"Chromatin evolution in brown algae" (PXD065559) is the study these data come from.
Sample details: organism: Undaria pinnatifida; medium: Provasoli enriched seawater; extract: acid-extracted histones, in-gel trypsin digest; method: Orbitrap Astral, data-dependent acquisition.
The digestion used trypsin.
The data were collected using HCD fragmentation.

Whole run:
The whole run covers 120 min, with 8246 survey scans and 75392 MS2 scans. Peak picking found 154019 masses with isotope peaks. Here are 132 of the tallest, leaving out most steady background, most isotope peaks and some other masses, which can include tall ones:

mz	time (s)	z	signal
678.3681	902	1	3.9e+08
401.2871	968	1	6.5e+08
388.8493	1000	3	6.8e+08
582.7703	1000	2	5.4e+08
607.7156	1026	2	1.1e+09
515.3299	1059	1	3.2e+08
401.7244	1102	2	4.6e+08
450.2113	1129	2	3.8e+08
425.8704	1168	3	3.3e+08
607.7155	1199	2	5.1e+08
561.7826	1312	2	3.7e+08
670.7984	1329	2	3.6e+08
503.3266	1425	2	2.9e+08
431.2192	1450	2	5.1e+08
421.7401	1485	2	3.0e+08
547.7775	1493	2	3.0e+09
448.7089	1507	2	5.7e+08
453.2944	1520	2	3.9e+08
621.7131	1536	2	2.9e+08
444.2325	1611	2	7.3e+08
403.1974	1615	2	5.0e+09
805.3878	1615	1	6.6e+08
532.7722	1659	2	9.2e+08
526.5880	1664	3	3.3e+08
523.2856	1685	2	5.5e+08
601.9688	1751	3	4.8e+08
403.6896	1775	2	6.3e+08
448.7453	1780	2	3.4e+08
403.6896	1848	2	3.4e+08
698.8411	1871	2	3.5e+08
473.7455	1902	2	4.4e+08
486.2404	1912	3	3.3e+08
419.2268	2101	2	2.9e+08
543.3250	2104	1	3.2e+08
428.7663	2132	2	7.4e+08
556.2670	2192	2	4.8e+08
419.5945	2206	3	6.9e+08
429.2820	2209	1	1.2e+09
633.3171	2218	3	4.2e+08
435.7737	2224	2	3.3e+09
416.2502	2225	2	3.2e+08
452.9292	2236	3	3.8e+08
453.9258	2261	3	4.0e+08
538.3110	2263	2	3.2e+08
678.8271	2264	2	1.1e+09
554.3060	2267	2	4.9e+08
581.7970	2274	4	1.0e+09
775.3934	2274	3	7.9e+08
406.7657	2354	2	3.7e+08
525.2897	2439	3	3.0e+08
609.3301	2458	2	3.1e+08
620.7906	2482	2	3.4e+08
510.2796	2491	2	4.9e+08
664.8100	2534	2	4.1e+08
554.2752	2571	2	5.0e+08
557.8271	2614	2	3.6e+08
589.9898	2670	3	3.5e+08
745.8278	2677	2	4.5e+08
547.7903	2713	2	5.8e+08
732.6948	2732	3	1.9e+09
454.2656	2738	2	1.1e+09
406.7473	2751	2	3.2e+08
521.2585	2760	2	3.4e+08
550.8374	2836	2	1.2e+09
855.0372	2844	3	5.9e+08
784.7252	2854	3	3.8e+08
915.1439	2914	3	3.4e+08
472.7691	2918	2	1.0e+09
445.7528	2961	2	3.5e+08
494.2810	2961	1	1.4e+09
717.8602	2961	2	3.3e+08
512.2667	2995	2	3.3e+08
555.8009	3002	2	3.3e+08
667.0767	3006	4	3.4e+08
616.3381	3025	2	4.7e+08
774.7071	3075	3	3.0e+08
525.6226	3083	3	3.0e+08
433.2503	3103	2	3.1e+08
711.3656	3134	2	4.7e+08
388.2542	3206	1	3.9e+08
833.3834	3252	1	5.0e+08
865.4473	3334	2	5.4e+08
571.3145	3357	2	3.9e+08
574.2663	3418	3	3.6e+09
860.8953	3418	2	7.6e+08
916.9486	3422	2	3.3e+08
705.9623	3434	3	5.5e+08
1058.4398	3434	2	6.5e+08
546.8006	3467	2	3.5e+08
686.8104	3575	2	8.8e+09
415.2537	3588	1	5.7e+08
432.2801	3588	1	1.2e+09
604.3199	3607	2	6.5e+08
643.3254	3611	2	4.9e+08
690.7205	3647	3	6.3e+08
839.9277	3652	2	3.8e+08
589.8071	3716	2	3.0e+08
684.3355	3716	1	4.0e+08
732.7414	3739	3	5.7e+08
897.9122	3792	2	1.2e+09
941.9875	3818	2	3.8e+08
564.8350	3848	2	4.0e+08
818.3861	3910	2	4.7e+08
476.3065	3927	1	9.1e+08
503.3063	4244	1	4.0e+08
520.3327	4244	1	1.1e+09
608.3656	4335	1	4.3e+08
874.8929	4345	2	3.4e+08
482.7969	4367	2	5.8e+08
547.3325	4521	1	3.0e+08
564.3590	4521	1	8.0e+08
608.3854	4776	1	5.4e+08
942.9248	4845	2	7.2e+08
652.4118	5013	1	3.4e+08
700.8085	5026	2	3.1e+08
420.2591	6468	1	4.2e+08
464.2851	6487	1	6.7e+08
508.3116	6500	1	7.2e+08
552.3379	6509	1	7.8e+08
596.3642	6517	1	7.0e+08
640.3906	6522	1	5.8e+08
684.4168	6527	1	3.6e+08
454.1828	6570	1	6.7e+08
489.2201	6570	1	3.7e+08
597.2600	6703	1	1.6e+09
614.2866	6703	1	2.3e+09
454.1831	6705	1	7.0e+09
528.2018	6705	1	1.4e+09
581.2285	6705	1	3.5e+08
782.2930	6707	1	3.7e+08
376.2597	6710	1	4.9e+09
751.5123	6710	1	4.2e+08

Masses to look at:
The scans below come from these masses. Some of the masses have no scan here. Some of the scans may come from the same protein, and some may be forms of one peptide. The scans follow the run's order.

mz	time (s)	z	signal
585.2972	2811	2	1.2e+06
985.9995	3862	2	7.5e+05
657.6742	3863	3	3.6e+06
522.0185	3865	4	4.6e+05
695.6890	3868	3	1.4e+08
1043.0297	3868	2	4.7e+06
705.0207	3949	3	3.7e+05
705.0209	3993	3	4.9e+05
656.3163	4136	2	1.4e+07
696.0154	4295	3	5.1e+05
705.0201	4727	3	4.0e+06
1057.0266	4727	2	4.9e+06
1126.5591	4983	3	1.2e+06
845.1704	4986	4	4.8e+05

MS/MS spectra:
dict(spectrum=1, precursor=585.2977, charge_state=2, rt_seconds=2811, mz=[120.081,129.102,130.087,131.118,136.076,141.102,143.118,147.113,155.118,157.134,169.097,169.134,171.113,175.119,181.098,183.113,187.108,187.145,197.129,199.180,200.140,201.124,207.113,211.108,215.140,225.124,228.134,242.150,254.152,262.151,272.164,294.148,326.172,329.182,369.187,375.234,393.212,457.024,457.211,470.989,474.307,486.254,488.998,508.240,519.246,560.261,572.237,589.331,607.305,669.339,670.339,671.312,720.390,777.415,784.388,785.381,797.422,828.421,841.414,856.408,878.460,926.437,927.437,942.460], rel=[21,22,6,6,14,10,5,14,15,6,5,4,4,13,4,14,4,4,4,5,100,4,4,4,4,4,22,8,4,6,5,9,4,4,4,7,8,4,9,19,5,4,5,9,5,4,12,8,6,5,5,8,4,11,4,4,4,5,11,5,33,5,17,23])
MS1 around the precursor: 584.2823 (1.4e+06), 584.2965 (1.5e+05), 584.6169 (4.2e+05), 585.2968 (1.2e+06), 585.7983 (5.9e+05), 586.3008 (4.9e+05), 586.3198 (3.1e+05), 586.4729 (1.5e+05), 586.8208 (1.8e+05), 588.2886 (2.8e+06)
Candidate: NITGLVDYM[Oxidation]K, 0.99
Source protein: Photosystem II cytochrome c550 (psbV, A0A6B7IKI5, Scytosiphon promiscuus)
Interpreted peaks:
- 147.11: y1
- 294.15: y2
- 457.21: y3
- 572.24: y4
- 671.31: y5
- 784.39: y6
- 841.41: y7
- 942.46: y8
- 228.13: b2
- 329.18: b3
- 129.10: y1-H2O
- 130.09: y1-NH3
- 393.21: y3-CH4SO
- 508.24: y4-CH4SO
- 607.31: y5-CH4SO
- 720.39: y6-CH4SO
- 777.42: y7-CH4SO
- 878.46: y8-CH4SO
- 211.11: b2-NH3
- 200.14: a2
- 136.08: immonium Y

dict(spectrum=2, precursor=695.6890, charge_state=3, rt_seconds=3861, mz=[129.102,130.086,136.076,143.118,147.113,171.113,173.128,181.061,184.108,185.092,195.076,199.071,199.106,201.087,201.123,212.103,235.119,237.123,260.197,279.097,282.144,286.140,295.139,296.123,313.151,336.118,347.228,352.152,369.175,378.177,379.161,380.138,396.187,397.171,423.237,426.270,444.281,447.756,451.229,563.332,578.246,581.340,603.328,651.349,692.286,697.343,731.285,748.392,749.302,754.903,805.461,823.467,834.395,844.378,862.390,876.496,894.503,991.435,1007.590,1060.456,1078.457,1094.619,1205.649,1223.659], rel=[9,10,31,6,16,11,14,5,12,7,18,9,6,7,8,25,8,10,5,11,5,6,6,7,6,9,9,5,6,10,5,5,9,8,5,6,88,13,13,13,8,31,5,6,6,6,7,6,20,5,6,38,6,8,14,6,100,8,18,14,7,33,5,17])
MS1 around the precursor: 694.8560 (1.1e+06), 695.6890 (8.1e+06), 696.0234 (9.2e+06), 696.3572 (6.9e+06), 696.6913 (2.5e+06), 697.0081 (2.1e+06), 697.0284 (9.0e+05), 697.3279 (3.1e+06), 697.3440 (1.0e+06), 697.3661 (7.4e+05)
Candidate: NPTTYDGLESIAEIHPSIK, 0.90; PNTTYDGLESIAEIHPSIK, 0.10
Source protein: Photosystem II cytochrome c550 (psbV, A0A6B7IKI5, Scytosiphon promiscuus)
Interpreted peaks, assuming the first:
- 147.11: y1
- 260.20: y2
- 347.23: y3
- 444.28: y4
- 581.34: y5
- 823.47: y7
- 894.50: y8
- 447.76: y8²⁺
- 1007.59: y9
- 1094.62: y10
- 1223.66: y11
- 754.90: y14²⁺
- 212.10: b2
- 313.15: b3
- 692.29: b6
- 749.30: b7
- 862.39: b8
- 991.44: b9
- 129.10: y1-H2O
- 130.09: y1-NH3
- 426.27: y4-H2O
- 563.33: y5-H2O
- 805.46: y7-H2O
- 876.50: y8-H2O
- 1205.65: y11-H2O
- 603.33: y11-H2O²⁺
- 195.08: b2-NH3
- 295.14: b3-H2O
- 296.12: b3-NH3
- 396.19: b4-H2O
- 397.17: b4-NH3
- 844.38: b8-H2O
- 1060.46: b10-H2O
- 184.11: a2
- 834.40: a8
- 143.12: int. GL-CO
- 171.11: int. GL
- 173.13: int. SI-CO
- 185.09: int. PS
- 199.11: int. PT
- 201.09: int. AE
- 201.12: int. SI
- 235.12: int. HP
- 279.10: int. YD
- 286.14: int. DGL
- 336.12: int. YDG
- 451.23: int. AEIH
- 578.25: int. PTTYD
- 136.08: immonium Y

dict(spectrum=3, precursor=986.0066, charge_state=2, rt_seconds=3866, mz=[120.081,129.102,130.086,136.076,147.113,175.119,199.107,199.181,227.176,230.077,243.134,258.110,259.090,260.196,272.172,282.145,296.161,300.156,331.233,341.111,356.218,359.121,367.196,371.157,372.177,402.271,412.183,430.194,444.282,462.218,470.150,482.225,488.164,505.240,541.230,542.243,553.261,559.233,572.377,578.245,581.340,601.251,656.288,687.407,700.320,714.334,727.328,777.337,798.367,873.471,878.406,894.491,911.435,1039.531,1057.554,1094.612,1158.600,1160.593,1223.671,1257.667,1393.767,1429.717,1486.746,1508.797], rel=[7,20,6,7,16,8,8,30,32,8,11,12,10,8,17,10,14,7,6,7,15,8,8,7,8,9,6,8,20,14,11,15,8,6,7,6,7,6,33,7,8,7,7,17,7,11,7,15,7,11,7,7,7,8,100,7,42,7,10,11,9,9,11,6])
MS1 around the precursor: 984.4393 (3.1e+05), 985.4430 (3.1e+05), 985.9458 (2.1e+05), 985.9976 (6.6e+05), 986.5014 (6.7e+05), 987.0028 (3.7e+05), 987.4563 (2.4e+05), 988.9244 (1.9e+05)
Compared with scan 2, the neutral mass is about 114.05 Da lighter. The peaks in common include scan 2's y1, y2, y4, y5, y10 and y11. Shifted by that mass: that scan's b3 to 199.11 (b2 here), b6 to 578.25 (b5 here).
Candidate: PTTYDGLESIAEIHPSIK, 0.99
Source protein: Photosystem II cytochrome c550 (psbV, A0A6B7IKI5, Scytosiphon promiscuus)
Interpreted peaks:
- 147.11: y1
- 260.20: y2
- 444.28: y4
- 581.34: y5
- 1094.61: y10
- 1223.67: y11
- 1393.77: y13
- 1508.80: y14
- 199.11: b2
- 300.16: b3
- 578.25: b5
- 129.10: y1-H2O
- 130.09: y1-NH3
- 282.15: b3-H2O
- 136.08: immonium Y

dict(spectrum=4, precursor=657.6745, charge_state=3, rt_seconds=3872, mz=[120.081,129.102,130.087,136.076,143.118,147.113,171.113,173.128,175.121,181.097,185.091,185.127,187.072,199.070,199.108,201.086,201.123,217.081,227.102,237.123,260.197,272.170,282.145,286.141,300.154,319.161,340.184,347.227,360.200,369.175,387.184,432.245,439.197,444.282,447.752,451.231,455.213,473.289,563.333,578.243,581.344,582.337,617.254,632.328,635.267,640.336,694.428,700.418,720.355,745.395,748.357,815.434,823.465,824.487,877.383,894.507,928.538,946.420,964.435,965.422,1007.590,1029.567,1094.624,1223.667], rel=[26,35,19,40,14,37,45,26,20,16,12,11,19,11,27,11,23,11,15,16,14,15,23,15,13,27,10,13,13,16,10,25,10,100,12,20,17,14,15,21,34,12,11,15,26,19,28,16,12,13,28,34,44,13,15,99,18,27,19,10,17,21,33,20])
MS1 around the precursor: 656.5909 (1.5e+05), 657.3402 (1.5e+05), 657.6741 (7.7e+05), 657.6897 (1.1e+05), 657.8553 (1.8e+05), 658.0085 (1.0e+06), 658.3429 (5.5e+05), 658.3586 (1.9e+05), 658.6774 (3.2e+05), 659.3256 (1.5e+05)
The same neutral mass as scan 3, at another charge and at about the same time. The peaks in common include scan 3's b3, b5, y1, y2, y4, y5, y10 and y11.
Candidate: PTTYDGLESIAEIHPSIK, 0.99
Source protein: Photosystem II cytochrome c550 (psbV, A0A6B7IKI5, Scytosiphon promiscuus)
Interpreted peaks:
- 147.11: y1
- 260.20: y2
- 347.23: y3
- 444.28: y4
- 581.34: y5
- 694.43: y6
- 823.47: y7
- 894.51: y8
- 447.75: y8²⁺
- 1007.59: y9
- 1094.62: y10
- 1223.67: y11
- 199.11: b2
- 300.15: b3
- 578.24: b5
- 635.27: b6
- 748.36: b7
- 877.38: b8
- 964.44: b9
- 129.10: y1-H2O
- 130.09: y1-NH3
- 563.33: y5-H2O
- 181.10: b2-H2O
- 282.15: b3-H2O
- 617.25: b6-H2O
- 946.42: b9-H2O
- 171.11: a2
- 720.36: a7
- 173.13: int. SI-CO
- 185.09: int. PS
- 185.13: int. IA
- 199.07: int. ES-H2O
- 201.09: int. AE
- 201.12: int. SI
- 217.08: int. ES
- 286.14: int. DGL
- 451.23: int. AEIH
- 136.08: immonium Y

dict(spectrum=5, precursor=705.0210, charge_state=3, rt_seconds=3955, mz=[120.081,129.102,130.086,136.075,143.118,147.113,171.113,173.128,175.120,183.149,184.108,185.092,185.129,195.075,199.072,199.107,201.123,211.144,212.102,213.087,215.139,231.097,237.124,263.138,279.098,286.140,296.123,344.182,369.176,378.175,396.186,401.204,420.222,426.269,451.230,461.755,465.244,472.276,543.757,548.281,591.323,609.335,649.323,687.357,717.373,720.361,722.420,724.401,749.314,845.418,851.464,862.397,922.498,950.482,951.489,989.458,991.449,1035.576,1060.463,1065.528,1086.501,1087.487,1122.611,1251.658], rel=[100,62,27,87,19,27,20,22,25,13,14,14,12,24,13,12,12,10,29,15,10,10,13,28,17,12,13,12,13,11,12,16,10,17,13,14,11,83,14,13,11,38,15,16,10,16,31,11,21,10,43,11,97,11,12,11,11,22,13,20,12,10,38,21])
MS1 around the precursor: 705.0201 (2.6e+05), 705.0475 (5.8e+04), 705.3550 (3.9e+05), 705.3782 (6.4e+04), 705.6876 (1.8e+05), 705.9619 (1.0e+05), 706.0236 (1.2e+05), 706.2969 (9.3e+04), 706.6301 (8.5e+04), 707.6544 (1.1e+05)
Against scan 2, this peptide measures about 28.00 Da heavier. Recurring here: scan 2's b2, b7, b8, b9 and y1. Moved by the same mass, divided by the ion's charge: scan 2's y4 to 472.28, y5 to 609.34, y7 to 851.46, y8 to 922.50, y8²⁺ to 461.76.
Candidate: NPTTYDGLESIAEIHPS[Formyl]IK, 0.85
Source protein: Photosystem II cytochrome c550 (psbV, A0A6B7IKI5, Scytosiphon promiscuus)
Interpreted peaks:
- 147.11: y1
- 472.28: y4
- 609.34: y5
- 722.42: y6
- 851.46: y7
- 922.50: y8
- 461.76: y8²⁺
- 1035.58: y9
- 1122.61: y10
- 1251.66: y11
- 951.49: y17²⁺
- 212.10: b2
- 749.31: b7
- 862.40: b8
- 991.45: b9
- 129.10: y1-H2O
- 130.09: y1-NH3
- 591.32: y5-H2O
- 195.08: b2-NH3
- 296.12: b3-NH3
- 396.19: b4-H2O
- 1060.46: b10-H2O
- 184.11: a2
- 143.12: int. GL-CO
- 171.11: int. GL
- 173.13: int. SI-CO
- 185.09: int. PS[Formyl]-CO
- 185.13: int. IA
- 199.11: int. PT
- 201.12: int. SI
- 213.09: int. PS[Formyl]
- 279.10: int. YD
- 286.14: int. DGL
- 401.20: int. ESIA
- 451.23: int. AEIH
- 136.08: immonium Y

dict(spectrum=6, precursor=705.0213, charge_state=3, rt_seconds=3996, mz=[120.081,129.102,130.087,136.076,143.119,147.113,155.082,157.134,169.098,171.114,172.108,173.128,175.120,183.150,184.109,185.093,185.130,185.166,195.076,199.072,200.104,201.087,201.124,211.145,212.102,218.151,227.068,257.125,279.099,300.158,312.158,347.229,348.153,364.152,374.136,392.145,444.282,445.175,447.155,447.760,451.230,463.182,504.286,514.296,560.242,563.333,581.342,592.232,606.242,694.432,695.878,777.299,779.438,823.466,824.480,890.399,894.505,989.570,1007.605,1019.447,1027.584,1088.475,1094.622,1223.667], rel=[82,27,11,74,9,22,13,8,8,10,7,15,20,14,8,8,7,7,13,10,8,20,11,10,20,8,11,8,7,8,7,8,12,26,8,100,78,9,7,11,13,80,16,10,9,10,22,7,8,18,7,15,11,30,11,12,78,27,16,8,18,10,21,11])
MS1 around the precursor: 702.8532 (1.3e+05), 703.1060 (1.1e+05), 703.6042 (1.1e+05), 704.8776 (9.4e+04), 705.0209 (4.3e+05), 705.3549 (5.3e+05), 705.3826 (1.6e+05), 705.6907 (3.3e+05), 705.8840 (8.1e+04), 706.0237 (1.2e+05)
Candidate: NPT[Formyl]TYDGLESIAEIHPSIK, 0.35; NPTT[Formyl]YDGLESIAEIHPSIK, 0.35; [Formyl]-NPTTYDGLESIAEIHPSIK, 0.15
Source protein: Photosystem II cytochrome c550 (psbV, A0A6B7IKI5, Scytosiphon promiscuus)
Interpreted peaks, assuming the first:
- 147.11: y1
- 347.23: y3
- 444.28: y4
- 581.34: y5
- 694.43: y6
- 823.47: y7
- 894.51: y8
- 447.76: y8²⁺
- 1007.61: y9
- 1094.62: y10
- 1223.67: y11
- 212.10: b2
- 777.30: b7
- 890.40: b8
- 1019.45: b9
- 129.10: y1-H2O
- 130.09: y1-NH3
- 563.33: y5-H2O
- 989.57: y9-H2O
- 195.08: b2-NH3
- 184.11: a2
- 143.12: int. GL-CO
- 157.13: int. IA-CO
- 171.11: int. GL
- 173.13: int. SI-CO
- 185.09: int. PS
- 185.13: int. IA
- 201.09: int. AE
- 201.12: int. SI
- 279.10: int. YD
- 300.16: int. GLE
- 451.23: int. AEIH
- 606.24: int. PT[Formyl]TYD
- 136.08: immonium Y

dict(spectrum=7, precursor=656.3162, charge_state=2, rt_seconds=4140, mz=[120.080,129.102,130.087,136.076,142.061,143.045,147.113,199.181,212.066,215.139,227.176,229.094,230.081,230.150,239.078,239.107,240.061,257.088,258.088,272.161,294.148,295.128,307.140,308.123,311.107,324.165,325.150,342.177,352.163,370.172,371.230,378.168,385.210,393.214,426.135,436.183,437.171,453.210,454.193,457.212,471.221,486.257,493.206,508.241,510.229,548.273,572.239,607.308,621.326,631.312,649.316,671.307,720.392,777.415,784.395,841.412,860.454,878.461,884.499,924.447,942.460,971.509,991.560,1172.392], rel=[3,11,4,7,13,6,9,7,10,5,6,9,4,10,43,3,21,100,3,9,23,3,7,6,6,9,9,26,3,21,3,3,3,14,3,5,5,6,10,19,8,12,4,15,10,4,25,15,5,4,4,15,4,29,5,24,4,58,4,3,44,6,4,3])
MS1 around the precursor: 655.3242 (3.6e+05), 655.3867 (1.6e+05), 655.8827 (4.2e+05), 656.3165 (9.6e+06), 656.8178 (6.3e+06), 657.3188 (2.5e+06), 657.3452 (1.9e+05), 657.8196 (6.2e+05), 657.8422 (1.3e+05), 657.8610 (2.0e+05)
Compared with scan 1, the neutral mass is about 142.04 Da heavier. Recurring here: that scan's y1, y2, y3, y4, y5, y6, y7 and y8. Moved by the same mass: that scan's b2 to 370.17 (b3 here), b3 to 471.22 (b4 here).
Candidate: [Formyl]-NNITGLVDYM[Oxidation]K, 0.85
Source protein: Photosystem II cytochrome c550 (psbV, A0A6B7IKI5, Scytosiphon promiscuus)
Interpreted peaks:
- 147.11: y1
- 294.15: y2
- 457.21: y3
- 572.24: y4
- 671.31: y5
- 784.40: y6
- 841.41: y7
- 942.46: y8
- 143.05: b1
- 257.09: b2
- 370.17: b3
- 471.22: b4
- 129.10: y1-H2O
- 130.09: y1-NH3
- 230.15: y2-CH4SO
- 393.21: y3-CH4SO
- 508.24: y4-CH4SO
- 607.31: y5-CH4SO
- 720.39: y6-CH4SO
- 777.42: y7-CH4SO
- 878.46: y8-CH4SO
- 924.45: y8-H2O
- 239.08: b2-H2O
- 240.06: b2-NH3
- 352.16: b3-H2O
- 453.21: b4-H2O
- 454.19: b4-NH3
- 510.23: b5-H2O
- 229.09: a2
- 342.18: a3
- 215.14: int. IT
- 272.16: int. ITG
- 311.11: int. YM[Oxidation]
- 371.23: int. TGLV
- 378.17: int. VDY
- 385.21: int. GLVD
- 426.14: int. DYM[Oxidation]
- 136.08: immonium Y

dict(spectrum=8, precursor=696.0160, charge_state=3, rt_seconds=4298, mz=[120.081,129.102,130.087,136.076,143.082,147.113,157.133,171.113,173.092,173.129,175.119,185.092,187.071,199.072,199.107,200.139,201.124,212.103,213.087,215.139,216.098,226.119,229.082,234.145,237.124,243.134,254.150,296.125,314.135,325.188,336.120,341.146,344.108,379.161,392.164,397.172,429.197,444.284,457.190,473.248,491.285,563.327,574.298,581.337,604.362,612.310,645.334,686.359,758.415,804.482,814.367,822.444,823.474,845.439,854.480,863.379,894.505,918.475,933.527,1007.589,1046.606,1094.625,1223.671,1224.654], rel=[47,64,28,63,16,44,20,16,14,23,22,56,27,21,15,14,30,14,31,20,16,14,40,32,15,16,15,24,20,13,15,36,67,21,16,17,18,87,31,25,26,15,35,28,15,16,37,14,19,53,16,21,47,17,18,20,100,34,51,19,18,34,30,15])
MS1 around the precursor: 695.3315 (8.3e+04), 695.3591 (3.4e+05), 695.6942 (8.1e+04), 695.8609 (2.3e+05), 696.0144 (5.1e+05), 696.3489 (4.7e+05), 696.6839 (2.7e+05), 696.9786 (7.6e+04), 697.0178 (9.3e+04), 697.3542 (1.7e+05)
Against scan 2, the neutral mass is about 0.98 Da heavier. Recurring here: that scan's y1, y4, y5, y7, y8, y9, y10 and y11. Moved by the same mass: scan 2's b2 to 213.09, b3 to 314.14, b8 to 863.38.
Candidate: N[Deamidated]PTTYDGLESIAEIHPSIK, 0.95
Source protein: Photosystem II cytochrome c550 (psbV, A0A6B7IKI5, Scytosiphon promiscuus)
Interpreted peaks:
- 147.11: y1
- 444.28: y4
- 581.34: y5
- 823.47: y7
- 894.51: y8
- 1007.59: y9
- 1094.63: y10
- 1223.67: y11
- 213.09: b2
- 314.14: b3
- 863.38: b8
- 129.10: y1-H2O
- 130.09: y1-NH3
- 563.33: y5-H2O
- 296.13: b3-H2O
- 397.17: b4-H2O
- 185.09: a2
- 336.12: int. YDG
- 136.08: immonium Y

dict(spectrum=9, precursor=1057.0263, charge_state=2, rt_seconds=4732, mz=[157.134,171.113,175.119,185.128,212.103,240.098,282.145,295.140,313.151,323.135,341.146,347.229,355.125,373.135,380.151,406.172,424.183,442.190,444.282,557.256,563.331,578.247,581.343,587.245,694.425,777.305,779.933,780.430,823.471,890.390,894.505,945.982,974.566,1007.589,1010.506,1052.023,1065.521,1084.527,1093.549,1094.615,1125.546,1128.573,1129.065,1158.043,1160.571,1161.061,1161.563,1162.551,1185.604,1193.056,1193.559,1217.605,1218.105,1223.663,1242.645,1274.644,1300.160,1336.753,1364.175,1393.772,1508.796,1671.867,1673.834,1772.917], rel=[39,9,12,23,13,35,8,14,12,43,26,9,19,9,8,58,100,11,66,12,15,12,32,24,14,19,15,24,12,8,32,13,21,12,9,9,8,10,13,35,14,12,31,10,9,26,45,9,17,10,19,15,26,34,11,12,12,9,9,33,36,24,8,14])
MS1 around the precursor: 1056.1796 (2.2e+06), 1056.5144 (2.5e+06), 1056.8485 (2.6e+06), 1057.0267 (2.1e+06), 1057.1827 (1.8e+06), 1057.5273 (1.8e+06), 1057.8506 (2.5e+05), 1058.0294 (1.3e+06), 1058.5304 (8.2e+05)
Relative to scan 2, the neutral mass is about 27.99 Da heavier. The peaks in common include scan 2's y3, y4, y5, y7, y8, y9, y10 and y11. Moved by the same mass: scan 2's b2 to 240.10, b3 to 341.15, b7 to 777.31, b8 to 890.39.
Candidate: [Formyl]-NPTTYDGLESIAEIHPSIK, 0.90
Source protein: Photosystem II cytochrome c550 (psbV, A0A6B7IKI5, Scytosiphon promiscuus)
Interpreted peaks:
- 347.23: y3
- 444.28: y4
- 581.34: y5
- 694.43: y6
- 823.47: y7
- 894.51: y8
- 1007.59: y9
- 1094.62: y10
- 1223.66: y11
- 1336.75: y12
- 1393.77: y13
- 1508.80: y14
- 1671.87: y15
- 1772.92: y16
- 240.10: b2
- 341.15: b3
- 442.19: b4
- 777.31: b7
- 890.39: b8
- 563.33: y5-H2O
- 323.14: b3-H2O
- 424.18: b4-H2O
- 587.25: b5-H2O
- 212.10: a2
- 313.15: a3
- 157.13: int. IA-CO
- 171.11: int. GL
- 185.13: int. IA
- 578.25: int. PTTYD

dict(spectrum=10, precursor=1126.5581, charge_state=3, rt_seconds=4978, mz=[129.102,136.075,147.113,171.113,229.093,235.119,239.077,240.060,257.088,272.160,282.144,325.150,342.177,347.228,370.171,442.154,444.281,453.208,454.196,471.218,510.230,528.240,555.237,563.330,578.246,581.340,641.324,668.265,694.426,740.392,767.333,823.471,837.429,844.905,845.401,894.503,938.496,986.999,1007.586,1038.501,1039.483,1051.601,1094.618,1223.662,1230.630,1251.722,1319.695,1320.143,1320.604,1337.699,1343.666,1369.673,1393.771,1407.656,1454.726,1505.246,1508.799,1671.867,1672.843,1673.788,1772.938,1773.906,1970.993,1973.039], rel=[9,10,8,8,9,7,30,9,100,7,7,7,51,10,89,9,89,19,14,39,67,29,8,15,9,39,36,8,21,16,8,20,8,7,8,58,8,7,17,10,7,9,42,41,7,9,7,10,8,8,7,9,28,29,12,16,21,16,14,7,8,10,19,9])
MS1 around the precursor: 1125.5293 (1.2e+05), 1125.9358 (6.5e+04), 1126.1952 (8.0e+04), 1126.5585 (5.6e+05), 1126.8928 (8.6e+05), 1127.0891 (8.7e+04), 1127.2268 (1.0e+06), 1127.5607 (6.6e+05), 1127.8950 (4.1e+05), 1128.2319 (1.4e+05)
Against scan 7, this peptide measures about 2066.03 Da heavier. Recurring here: that scan's b2, b3, b4 and y1.
Candidate: [Formyl]-NNITGLVDYM[Oxidation]KNPTTYDGLESIAEIHPSIK, 0.90
Source protein: Photosystem II cytochrome c550 (psbV, A0A6B7IKI5, Scytosiphon promiscuus)
Interpreted peaks:
- 147.11: y1
- 347.23: y3
- 444.28: y4
- 581.34: y5
- 694.43: y6
- 823.47: y7
- 894.50: y8
- 1007.59: y9
- 1094.62: y10
- 1223.66: y11
- 1393.77: y13
- 1508.80: y14
- 1671.87: y15
- 1970.99: y18
- 257.09: b2
- 370.17: b3
- 471.22: b4
- 528.24: b5
- 641.32: b6
- 740.39: b7
- 1407.66: b12
- 129.10: y1-H2O
- 563.33: y5-H2O
- 239.08: b2-H2O
- 240.06: b2-NH3
- 453.21: b4-H2O
- 454.20: b4-NH3
- 510.23: b5-H2O
- 1343.67: b12-CH4SO
- 844.91: b15-H2O²⁺
- 229.09: a2
- 342.18: a3
- 171.11: int. GL
- 235.12: int. HP
- 272.16: int. ITG
- 578.25: int. PTTYD
- 136.08: immonium Y
- 845.40: b15-H2O²⁺ 13C

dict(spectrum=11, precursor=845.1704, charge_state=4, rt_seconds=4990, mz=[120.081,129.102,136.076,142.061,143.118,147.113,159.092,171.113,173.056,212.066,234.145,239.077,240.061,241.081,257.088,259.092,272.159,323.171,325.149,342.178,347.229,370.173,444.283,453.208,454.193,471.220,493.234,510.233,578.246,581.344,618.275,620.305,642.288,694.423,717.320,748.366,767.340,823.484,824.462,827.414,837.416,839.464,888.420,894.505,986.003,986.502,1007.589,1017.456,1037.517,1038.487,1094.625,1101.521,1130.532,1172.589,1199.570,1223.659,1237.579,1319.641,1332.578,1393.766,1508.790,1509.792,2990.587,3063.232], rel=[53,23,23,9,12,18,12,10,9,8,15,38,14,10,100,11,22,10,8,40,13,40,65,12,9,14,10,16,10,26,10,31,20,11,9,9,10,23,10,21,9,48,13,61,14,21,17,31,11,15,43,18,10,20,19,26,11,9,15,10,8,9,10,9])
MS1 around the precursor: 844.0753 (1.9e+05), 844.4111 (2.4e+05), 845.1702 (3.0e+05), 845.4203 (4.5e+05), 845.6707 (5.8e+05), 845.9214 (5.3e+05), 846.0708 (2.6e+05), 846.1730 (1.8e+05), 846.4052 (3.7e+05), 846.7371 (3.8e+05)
The same neutral mass as scan 10, in a different charge state and at about the same time. Recurring here: that scan's y5, y6, y8, y9, y10, y11, y13 and y14.
Candidate: [Formyl]-NNITGLVDYM[Oxidation]KNPTTYDGLESIAEIHPSIK, 0.85
Source protein: Photosystem II cytochrome c550 (psbV, A0A6B7IKI5, Scytosiphon promiscuus)
Interpreted peaks:
- 147.11: y1
- 347.23: y3
- 444.28: y4
- 581.34: y5
- 694.42: y6
- 894.51: y8
- 1007.59: y9
- 1094.63: y10
- 1223.66: y11
- 1393.77: y13
- 1508.79: y14
- 986.00: y18²⁺
- 1319.64: y23²⁺
- 257.09: b2
- 370.17: b3
- 471.22: b4
- 129.10: y1-H2O
- 239.08: b2-H2O
- 240.06: b2-NH3
- 453.21: b4-H2O
- 454.19: b4-NH3
- 510.23: b5-H2O
- 837.42: b8-H2O
- 1101.52: b10-CH4SO
- 342.18: a3
- 143.12: int. GL-CO
- 171.11: int. GL
- 173.06: int. DG
- 272.16: int. ITG
- 578.25: int. PTTYD
- 136.08: immonium Y
- 986.50: y18²⁺ 13C
- 1509.79: y14 13C

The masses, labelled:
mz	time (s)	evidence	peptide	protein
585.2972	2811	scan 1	NITGLVDYM[Oxidation]K	psbV
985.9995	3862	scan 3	PTTYDGLESIAEIHPSIK	psbV
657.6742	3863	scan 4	PTTYDGLESIAEIHPSIK	psbV
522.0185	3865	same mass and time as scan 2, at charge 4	NPTTYDGLESIAEIHPSIK	psbV
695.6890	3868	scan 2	NPTTYDGLESIAEIHPSIK	psbV
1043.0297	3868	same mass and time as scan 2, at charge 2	NPTTYDGLESIAEIHPSIK	psbV
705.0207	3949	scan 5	NPTTYDGLESIAEIHPS[Formyl]IK	psbV
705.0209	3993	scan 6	NPT[Formyl]TYDGLESIAEIHPSIK (site uncertain)	psbV
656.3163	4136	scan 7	[Formyl]-NNITGLVDYM[Oxidation]K	psbV
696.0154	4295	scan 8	N[Deamidated]PTTYDGLESIAEIHPSIK	psbV
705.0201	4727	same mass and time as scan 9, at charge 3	[Formyl]-NPTTYDGLESIAEIHPSIK	psbV
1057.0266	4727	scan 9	[Formyl]-NPTTYDGLESIAEIHPSIK	psbV
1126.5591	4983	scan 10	[Formyl]-NNITGLVDYM[Oxidation]KNPTTYDGLESIAEIHPSIK	psbV
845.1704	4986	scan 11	[Formyl]-NNITGLVDYM[Oxidation]KNPTTYDGLESIAEIHPSIK	psbV

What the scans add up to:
- Scans 1, 2, 3, 4, 5, 6, 7, 8, 9, 10 and 11: 5 peptides of Photosystem II cytochrome c550 (psbV, A0A6B7IKI5, Scytosiphon promiscuus). These scans cover residues 89-118 of its 159 residues.